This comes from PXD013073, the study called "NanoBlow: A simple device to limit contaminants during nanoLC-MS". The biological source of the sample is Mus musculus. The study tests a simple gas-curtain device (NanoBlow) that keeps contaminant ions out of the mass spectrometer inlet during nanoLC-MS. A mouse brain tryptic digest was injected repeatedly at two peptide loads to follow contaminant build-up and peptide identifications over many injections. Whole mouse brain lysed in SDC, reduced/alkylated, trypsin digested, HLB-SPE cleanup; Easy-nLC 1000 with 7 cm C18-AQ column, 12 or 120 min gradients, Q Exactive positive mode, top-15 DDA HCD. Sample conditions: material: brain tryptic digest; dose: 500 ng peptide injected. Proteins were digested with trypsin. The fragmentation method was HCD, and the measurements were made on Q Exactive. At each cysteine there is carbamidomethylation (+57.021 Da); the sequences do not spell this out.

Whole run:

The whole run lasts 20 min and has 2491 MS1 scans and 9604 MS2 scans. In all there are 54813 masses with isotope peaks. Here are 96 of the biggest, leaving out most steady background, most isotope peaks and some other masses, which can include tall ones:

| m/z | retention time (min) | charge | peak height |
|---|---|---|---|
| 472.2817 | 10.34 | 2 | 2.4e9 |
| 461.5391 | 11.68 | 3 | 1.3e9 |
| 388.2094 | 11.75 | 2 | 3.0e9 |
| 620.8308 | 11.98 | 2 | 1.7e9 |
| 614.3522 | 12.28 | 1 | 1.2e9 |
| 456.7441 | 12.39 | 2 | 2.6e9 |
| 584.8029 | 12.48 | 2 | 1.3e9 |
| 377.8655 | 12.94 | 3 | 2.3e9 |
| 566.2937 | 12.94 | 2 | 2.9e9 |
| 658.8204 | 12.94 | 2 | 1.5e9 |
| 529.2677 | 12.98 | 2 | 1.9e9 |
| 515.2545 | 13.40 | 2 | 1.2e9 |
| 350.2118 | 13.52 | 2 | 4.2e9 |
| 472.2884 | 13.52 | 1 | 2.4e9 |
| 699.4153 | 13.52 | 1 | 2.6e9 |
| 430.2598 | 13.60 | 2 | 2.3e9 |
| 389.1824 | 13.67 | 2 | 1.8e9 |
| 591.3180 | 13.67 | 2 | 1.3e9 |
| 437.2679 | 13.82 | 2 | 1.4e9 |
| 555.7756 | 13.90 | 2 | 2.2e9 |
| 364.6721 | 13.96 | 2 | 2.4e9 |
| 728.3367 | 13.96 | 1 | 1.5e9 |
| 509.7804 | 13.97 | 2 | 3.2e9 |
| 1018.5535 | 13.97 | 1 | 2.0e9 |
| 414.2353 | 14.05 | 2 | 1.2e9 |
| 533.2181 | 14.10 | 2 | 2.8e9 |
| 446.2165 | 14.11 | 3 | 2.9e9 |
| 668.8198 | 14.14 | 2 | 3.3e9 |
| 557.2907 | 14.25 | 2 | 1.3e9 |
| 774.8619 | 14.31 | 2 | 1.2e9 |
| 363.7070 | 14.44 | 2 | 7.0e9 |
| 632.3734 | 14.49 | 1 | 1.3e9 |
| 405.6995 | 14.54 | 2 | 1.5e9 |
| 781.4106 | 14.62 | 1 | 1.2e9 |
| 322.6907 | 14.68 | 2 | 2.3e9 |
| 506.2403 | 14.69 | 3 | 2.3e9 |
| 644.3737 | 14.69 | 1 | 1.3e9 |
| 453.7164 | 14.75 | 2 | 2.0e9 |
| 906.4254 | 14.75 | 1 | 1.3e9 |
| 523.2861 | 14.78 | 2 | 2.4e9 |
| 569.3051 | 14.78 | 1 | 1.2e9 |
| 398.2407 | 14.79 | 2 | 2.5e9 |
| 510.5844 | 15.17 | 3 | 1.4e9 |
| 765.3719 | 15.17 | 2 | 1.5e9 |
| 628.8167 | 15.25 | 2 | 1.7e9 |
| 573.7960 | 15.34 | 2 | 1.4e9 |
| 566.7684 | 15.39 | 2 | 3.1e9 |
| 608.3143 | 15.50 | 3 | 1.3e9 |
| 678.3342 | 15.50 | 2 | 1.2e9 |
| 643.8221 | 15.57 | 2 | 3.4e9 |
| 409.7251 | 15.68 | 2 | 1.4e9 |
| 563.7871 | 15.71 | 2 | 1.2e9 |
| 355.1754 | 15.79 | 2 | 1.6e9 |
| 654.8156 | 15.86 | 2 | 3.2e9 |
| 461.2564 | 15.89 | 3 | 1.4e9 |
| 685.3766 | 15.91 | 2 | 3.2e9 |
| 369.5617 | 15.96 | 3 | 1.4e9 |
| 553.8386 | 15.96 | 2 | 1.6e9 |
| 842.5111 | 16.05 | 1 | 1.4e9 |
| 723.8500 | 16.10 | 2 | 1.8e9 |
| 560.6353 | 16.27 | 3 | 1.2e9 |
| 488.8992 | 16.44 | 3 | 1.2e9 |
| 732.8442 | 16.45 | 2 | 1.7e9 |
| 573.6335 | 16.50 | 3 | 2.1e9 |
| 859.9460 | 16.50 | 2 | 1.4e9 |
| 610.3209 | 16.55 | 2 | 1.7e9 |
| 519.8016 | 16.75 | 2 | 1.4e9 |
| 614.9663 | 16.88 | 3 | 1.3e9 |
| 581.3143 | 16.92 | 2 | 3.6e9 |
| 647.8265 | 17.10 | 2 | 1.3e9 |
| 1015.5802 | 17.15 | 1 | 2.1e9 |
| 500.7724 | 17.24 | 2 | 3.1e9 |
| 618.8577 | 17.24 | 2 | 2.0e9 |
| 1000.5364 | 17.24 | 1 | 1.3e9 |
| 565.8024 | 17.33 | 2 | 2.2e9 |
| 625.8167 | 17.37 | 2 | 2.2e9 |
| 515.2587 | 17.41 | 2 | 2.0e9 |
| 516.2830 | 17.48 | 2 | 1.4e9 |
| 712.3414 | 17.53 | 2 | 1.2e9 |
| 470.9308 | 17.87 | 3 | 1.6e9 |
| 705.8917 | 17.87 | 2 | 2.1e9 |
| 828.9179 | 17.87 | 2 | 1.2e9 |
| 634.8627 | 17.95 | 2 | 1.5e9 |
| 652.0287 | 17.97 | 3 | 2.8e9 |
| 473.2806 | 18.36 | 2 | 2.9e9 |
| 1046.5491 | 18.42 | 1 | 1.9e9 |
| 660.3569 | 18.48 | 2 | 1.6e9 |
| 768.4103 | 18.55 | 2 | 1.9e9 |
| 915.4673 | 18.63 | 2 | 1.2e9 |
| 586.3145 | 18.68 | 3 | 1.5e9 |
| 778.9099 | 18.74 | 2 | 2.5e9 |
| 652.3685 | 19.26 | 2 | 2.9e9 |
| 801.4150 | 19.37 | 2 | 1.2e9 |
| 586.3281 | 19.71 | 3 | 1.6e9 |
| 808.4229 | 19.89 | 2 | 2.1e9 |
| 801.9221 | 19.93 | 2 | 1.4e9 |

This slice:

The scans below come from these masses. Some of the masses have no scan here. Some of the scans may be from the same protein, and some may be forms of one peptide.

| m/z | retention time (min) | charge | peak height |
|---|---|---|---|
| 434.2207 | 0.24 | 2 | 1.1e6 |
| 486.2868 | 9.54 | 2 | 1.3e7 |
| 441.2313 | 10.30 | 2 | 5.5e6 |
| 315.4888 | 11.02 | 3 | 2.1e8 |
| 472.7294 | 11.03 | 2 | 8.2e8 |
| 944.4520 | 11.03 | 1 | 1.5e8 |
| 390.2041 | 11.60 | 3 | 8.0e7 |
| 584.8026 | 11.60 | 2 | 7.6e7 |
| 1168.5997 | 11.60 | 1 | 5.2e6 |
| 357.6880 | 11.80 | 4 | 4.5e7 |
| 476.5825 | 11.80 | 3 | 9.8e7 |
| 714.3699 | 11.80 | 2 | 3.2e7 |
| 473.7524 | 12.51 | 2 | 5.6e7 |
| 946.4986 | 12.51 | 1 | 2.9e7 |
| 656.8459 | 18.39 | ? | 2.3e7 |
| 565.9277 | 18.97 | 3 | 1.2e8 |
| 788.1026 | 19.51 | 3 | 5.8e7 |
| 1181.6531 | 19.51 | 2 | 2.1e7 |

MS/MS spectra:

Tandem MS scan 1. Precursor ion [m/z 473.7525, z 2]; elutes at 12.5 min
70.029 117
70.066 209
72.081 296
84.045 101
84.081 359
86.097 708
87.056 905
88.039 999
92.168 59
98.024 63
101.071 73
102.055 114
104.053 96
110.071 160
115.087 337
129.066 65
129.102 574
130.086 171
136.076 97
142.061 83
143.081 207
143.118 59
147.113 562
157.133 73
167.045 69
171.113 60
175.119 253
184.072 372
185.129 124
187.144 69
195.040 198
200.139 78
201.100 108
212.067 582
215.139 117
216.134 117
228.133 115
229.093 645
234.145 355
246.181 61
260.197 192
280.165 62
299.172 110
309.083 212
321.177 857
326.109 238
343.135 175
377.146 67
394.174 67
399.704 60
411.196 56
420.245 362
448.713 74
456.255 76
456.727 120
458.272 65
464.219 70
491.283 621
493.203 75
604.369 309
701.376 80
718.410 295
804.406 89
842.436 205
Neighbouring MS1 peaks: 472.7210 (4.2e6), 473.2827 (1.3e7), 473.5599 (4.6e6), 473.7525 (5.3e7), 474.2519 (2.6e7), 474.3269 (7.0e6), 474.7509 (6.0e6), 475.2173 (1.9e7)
Best match: NNNLAVSSK, probability 0.99
From: V-type proton ATPase subunit C 1 (Atp6v1c1, Q9Z1G3)
Marked peaks:
147.113 y1
234.145 y2
321.177 y3
420.245 y4
491.283 y5
604.369 y6
718.410 y7
229.093 b2
343.135 b3
129.102 y1-H2O
130.086 y1-NH3
216.134 y2-H2O
701.376 y7-NH3
212.067 b2-NH3
326.109 b3-NH3
87.056 a1
201.100 a2
143.118 internal AV-CO
157.133 internal LA-CO
171.113 internal AV
185.129 internal LA
200.139 internal NL-CO
228.133 internal NL
299.172 internal NLA
72.081 imm V
84.081 imm K-NH3
86.097 imm L/I

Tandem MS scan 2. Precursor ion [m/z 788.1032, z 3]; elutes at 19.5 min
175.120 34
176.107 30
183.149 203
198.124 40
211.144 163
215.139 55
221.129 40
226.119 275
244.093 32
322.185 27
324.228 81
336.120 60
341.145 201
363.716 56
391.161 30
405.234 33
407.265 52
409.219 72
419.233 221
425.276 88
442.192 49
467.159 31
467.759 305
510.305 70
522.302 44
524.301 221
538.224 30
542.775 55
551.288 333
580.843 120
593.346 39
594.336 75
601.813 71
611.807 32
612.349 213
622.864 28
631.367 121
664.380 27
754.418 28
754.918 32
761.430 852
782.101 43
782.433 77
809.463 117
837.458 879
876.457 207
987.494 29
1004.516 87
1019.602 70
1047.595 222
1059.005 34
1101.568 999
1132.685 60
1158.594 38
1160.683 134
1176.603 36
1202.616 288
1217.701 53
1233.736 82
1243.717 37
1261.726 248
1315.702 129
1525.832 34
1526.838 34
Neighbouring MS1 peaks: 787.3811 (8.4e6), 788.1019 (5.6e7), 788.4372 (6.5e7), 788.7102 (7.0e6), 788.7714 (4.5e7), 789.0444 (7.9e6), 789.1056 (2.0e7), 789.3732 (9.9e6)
Best match: RPGTLSPQPLLTPQDPAALSFR, probability 0.99
From: Purkinje cell protein 2 (Pcp2, P12660)
Marked peaks:
175.120 y1
322.185 y2
409.219 y3
522.302 y4
593.346 y5
664.380 y6
761.430 y7
876.457 y8
1004.516 y9
1101.568 y10
551.288 y10(2+)
1202.616 y11
601.813 y11(2+)
1315.702 y12
1525.832 y14
612.349 b6
837.458 b8
419.233 b8(2+)
467.759 b9(2+)
1047.595 b10
524.301 b10(2+)
1160.683 b11
580.843 b11(2+)
1261.726 b12
631.367 b12(2+)
987.494 y9-NH3
542.775 y10-NH3(2+)
754.418 y14-H2O(2+)
594.336 b6-H2O
1243.717 b12-H2O
809.463 a8
1019.602 a10
1132.685 a11
1233.736 a12
782.101 parent-H2O(3+)
782.433 parent-NH3(3+)
183.149 internal PL-CO
198.124 internal PQ-CO
211.144 internal PL
215.139 internal TL
226.119 internal PQ
244.093 internal QD
324.228 internal PLL
341.145 internal PQD
425.276 internal PLLT
442.192 internal TPQD
754.918 y14-H2O(2+)+i
1526.838 y14+i

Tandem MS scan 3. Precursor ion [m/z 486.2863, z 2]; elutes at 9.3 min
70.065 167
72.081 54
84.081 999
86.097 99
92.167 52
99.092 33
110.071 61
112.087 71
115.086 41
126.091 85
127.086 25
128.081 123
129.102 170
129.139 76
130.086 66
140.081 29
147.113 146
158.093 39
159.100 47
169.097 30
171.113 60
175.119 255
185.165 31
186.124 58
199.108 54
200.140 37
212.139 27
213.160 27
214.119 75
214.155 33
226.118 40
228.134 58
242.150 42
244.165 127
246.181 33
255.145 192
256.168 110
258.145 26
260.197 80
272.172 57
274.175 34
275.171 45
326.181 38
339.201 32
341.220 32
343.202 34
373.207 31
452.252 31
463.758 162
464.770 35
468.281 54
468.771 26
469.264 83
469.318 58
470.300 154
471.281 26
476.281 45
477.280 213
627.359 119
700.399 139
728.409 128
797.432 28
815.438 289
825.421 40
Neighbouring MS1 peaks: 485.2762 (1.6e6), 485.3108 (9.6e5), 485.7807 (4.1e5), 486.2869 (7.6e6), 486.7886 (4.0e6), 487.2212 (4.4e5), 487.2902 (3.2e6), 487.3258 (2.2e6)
Best match: unknown

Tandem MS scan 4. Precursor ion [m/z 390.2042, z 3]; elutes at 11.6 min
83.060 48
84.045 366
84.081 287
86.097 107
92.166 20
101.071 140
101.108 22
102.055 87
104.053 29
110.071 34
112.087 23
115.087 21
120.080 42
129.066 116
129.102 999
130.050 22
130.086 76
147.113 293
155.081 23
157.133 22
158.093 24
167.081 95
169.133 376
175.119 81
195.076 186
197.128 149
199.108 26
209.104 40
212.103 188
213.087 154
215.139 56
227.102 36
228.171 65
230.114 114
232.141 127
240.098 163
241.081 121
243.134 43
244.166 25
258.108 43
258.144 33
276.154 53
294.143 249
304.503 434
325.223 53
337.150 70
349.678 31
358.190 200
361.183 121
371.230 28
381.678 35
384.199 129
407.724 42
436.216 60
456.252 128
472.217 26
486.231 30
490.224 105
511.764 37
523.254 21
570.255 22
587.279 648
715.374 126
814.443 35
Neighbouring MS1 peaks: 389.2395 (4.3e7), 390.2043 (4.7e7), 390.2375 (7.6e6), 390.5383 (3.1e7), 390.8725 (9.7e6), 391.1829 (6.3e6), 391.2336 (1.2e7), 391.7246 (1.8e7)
Best match: QEPVKPEEGR, probability 0.99
From: Transforming protein RhoA (Rhoa, Q9QUI0)
Marked peaks:
175.119 y1
232.141 y2
361.183 y3
490.224 y4
587.279 y5
294.143 y5(2+)
715.374 y6
358.190 y6(2+)
814.443 y7
407.724 y7(2+)
456.252 y8(2+)
304.503 y8(3+)
258.108 b2
158.093 y1-NH3
472.217 y4-H2O
570.255 y5-NH3
349.678 y6-NH3(2+)
511.764 y9-H2O(2+)
240.098 b2-H2O
241.081 b2-NH3
337.150 b3-H2O
436.216 b4-H2O
101.071 a1
230.114 a2
384.199 parent-H2O(3+)
325.223 internal PVK
84.045 imm E-H2O
84.081 imm K-NH3
101.108 imm K
102.055 imm E
112.087 imm R-NH3

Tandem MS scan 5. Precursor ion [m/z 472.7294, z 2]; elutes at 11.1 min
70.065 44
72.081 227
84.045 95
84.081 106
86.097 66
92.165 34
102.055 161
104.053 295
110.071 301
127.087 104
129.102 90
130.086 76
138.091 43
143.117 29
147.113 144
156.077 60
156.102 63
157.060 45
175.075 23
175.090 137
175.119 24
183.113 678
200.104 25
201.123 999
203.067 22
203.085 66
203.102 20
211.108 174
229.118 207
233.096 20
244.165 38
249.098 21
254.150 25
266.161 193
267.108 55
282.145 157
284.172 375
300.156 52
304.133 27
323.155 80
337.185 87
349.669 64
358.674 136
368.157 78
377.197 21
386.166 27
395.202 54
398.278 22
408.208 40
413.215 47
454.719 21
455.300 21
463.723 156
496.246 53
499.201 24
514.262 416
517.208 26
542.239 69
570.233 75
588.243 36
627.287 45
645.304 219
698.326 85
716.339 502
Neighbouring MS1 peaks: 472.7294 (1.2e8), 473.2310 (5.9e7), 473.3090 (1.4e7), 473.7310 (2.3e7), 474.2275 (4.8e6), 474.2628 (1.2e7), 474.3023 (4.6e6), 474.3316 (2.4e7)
Best match: EVAMTEHK, probability 0.99
From: Sodium/potassium-transporting ATPase subunit alpha-3 (Atp1a3, Q6PIC6)
Marked peaks:
147.113 y1
284.172 y2
413.215 y3
514.262 y4
645.304 y5
323.155 y5(2+)
716.339 y6
358.674 y6(2+)
408.208 y7(2+)
229.118 b2
300.156 b3
129.102 y1-H2O
130.086 y1-NH3
266.161 y2-H2O
395.202 y3-H2O
627.287 y5-H2O
698.326 y6-H2O
349.669 y6-H2O(2+)
211.108 b2-H2O
282.145 b3-H2O
102.055 a1
201.123 a2
463.723 parent-H2O(2+)
175.090 internal AM-CO
203.085 internal AM
233.096 internal MT
249.098 internal EH-H2O
267.108 internal EH
304.133 internal AMT
368.157 internal TEH
72.081 imm V
84.045 imm E-H2O
84.081 imm K-NH3
104.053 imm M
110.071 imm H

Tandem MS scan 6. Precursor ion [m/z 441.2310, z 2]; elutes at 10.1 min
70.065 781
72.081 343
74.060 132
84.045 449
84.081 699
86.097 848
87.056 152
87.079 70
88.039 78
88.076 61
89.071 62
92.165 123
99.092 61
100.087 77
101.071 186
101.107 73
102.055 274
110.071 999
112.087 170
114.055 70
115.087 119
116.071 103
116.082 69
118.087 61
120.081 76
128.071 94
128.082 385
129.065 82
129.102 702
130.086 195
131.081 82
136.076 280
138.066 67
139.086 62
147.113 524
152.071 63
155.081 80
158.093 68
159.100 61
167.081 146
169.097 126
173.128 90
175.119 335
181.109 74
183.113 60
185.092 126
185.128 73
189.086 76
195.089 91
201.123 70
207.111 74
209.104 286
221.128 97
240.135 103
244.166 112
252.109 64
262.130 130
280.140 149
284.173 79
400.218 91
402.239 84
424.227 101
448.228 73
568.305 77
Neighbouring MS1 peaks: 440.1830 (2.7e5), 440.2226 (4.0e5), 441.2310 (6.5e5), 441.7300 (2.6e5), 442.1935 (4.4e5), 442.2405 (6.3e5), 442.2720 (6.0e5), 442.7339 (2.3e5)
Best match: none found

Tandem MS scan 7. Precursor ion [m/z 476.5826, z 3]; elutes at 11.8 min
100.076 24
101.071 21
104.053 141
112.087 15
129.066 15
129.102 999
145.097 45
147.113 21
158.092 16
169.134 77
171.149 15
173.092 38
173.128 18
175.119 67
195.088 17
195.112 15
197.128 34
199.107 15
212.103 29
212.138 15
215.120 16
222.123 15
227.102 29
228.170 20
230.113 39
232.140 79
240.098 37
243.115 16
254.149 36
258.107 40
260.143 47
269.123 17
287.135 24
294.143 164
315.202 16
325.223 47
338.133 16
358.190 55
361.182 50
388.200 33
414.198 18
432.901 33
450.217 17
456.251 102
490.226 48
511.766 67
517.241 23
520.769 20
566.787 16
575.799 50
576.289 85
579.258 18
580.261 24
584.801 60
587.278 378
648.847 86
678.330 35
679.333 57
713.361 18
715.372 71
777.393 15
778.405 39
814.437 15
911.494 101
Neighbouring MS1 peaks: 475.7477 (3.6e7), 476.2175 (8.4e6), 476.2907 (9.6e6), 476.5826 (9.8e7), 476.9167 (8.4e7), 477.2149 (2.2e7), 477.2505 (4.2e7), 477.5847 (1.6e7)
Against scan 4, the neutral mass is about 259.14 Da heavier. The peaks in common include scan 4's y3, y4, y5, y5(2+), y6, y6(2+), y7 and y8(2+). Shifted by that mass: that scan's b2 to 517.241 (b4 here).
Best match: MKQEPVKPEEGR, probability 0.99
From: Transforming protein RhoA (Rhoa, Q9QUI0)
Marked peaks:
175.119 y1
232.140 y2
361.182 y3
490.226 y4
587.278 y5
294.143 y5(2+)
715.372 y6
358.190 y6(2+)
814.437 y7
911.494 y8
456.251 y8(2+)
520.769 y9(2+)
584.801 y10(2+)
648.847 y11(2+)
432.901 y11(3+)
260.143 b2
388.200 b3
517.241 b4
713.361 b6
158.092 y1-NH3
511.766 y9-H2O(2+)
575.799 y10-H2O(2+)
576.289 y10-NH3(2+)
243.115 b2-NH3
169.134 internal PV-CO
197.128 internal PV
199.107 internal EP-CO
227.102 internal EP
228.170 internal VK
230.113 internal QE-CO
240.098 internal QE-H2O
258.107 internal QE
325.223 internal PVK
101.071 imm Q
104.053 imm M
112.087 imm R-NH3
Looks chimeric with: ATVVESSEK, charge 2, m/z 475.25; its peaks: y1 147.113, b2 173.092, y4 450.217, y5 579.258, y6 678.330, y7 777.393

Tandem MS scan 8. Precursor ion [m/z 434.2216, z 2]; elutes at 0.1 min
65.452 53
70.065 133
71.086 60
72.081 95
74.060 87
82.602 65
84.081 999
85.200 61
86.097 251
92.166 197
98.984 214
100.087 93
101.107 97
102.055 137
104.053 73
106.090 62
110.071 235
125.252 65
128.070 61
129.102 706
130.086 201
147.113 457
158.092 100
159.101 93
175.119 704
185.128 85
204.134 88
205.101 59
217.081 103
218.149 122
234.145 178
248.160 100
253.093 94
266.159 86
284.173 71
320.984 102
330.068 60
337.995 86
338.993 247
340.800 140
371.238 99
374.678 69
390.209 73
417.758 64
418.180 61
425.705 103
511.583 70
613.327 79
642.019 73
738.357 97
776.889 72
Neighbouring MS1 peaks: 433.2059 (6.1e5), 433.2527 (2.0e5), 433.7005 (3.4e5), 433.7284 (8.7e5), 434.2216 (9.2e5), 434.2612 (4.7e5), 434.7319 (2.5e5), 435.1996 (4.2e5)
Best match: unidentified

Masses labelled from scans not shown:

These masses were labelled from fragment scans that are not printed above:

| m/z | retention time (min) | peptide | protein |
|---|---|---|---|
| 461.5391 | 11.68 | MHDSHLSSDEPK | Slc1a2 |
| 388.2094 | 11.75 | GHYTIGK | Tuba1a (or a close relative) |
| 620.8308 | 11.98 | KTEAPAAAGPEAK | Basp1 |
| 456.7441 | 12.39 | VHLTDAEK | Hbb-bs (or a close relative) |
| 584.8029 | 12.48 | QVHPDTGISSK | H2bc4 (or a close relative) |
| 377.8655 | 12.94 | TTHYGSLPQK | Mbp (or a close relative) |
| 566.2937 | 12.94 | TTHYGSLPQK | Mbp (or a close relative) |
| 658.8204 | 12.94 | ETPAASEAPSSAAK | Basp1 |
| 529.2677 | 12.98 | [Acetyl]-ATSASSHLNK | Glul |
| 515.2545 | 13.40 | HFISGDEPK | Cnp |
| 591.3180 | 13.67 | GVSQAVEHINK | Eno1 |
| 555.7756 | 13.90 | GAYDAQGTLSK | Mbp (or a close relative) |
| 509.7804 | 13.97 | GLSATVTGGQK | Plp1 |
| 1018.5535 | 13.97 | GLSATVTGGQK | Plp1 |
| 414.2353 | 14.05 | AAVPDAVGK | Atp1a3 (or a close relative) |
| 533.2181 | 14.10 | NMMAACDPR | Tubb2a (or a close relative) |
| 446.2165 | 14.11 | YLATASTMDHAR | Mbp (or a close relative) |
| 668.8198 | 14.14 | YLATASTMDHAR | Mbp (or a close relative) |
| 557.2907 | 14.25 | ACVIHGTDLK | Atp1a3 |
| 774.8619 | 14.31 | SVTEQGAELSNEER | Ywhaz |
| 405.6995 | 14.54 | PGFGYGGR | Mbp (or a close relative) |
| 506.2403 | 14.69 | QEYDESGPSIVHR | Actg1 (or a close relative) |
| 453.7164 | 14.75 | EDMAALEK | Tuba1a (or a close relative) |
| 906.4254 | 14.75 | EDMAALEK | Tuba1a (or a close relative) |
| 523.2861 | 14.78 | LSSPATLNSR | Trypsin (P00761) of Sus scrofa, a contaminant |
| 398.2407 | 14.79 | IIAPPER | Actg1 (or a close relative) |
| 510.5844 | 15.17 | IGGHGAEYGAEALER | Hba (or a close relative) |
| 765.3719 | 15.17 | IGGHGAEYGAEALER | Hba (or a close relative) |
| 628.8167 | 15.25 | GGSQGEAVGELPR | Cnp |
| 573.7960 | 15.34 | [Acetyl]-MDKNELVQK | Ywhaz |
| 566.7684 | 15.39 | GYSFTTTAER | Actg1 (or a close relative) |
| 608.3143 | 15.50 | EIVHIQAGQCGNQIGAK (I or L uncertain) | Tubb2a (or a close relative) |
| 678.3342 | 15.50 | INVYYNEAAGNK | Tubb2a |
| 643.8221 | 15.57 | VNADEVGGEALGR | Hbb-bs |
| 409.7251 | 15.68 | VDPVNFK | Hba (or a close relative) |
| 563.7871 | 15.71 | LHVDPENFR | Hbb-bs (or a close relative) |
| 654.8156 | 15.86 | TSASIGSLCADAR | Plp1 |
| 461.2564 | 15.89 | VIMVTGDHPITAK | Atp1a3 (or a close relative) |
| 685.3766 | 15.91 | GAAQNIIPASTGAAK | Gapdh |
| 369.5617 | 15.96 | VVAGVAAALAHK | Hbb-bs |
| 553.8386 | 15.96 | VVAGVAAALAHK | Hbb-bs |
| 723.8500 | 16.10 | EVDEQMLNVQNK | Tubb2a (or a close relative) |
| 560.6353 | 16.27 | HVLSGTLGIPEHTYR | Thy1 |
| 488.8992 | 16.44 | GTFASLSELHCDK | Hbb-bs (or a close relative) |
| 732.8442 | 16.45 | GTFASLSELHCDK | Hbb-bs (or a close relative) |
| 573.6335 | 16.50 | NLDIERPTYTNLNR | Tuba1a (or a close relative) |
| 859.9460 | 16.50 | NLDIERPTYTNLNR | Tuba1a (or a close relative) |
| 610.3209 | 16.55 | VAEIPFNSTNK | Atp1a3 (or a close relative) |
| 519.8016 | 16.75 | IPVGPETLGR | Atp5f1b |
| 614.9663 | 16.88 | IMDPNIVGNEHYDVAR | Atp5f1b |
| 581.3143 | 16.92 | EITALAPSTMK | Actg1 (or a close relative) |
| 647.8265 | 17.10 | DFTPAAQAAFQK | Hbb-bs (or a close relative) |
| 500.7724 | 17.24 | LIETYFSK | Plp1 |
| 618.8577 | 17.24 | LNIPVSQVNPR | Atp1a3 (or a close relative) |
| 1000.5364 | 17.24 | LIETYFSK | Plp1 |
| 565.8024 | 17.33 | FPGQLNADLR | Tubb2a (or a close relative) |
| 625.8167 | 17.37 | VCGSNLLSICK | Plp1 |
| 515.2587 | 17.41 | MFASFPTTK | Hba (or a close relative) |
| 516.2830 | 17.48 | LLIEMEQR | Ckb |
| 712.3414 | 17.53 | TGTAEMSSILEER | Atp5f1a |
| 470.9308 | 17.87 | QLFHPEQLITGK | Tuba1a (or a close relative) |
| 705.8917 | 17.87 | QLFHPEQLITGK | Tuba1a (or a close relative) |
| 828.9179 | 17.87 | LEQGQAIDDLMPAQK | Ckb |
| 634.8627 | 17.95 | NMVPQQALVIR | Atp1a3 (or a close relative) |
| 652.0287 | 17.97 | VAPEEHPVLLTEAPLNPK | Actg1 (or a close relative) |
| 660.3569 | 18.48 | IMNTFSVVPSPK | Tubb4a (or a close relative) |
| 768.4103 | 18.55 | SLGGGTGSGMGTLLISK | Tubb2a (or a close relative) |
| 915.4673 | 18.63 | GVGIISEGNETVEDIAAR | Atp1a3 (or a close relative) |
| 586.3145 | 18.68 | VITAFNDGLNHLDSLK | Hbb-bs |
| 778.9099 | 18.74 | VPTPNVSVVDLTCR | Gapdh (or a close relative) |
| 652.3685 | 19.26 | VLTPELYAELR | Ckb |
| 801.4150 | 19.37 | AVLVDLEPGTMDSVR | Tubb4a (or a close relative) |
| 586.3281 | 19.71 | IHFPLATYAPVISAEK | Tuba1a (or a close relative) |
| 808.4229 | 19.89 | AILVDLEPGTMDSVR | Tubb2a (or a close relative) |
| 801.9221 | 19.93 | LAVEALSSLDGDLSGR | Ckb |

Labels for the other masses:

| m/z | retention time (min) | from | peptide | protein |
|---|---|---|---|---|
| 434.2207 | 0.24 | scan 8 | unlabelled | - |
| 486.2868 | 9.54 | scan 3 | unlabelled | - |
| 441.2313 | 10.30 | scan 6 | unlabelled | - |
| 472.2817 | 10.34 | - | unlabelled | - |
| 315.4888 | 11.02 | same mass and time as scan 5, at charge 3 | EVAMTEHK | Atp1a3 |
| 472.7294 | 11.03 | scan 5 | EVAMTEHK | Atp1a3 |
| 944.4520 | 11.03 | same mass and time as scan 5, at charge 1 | EVAMTEHK | Atp1a3 |
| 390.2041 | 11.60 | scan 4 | QEPVKPEEGR | Rhoa |
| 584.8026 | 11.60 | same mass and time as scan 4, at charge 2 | QEPVKPEEGR | Rhoa |
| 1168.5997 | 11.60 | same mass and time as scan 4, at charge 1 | QEPVKPEEGR | Rhoa |
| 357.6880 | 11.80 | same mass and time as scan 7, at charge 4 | MKQEPVKPEEGR | Rhoa |
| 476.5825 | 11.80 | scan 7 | MKQEPVKPEEGR | Rhoa |
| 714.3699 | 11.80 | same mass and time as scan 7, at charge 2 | MKQEPVKPEEGR | Rhoa |
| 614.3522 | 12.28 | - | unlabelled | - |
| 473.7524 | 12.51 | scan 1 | NNNLAVSSK | Atp6v1c1 |
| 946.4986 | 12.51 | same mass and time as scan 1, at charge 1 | NNNLAVSSK | Atp6v1c1 |
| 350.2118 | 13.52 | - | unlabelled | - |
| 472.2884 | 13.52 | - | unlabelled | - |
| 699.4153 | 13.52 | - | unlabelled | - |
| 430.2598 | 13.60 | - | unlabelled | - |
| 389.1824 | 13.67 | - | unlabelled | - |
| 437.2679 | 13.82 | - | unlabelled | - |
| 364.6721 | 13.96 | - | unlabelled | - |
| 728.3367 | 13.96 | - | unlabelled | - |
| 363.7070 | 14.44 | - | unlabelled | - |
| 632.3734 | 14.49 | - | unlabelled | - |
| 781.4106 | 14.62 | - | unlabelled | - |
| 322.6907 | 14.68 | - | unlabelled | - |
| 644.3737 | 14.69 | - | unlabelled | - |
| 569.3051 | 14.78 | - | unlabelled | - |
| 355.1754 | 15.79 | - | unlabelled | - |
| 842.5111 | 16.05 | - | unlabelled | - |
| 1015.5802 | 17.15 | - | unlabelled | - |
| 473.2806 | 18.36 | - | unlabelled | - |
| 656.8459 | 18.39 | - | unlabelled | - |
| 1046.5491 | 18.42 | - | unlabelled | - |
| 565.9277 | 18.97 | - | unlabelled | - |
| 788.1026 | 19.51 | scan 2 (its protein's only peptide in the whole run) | RPGTLSPQPLLTPQDPAALSFR | Pcp2 (rests on one peptide) |
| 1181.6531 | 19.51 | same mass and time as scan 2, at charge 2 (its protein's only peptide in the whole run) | RPGTLSPQPLLTPQDPAALSFR | Pcp2 (rests on one peptide) |

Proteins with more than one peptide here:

- Scans 4 and 7: 2 peptides of Transforming protein RhoA (Rhoa, Q9QUI0). These scans cover residues 134-145 of its 193 residues.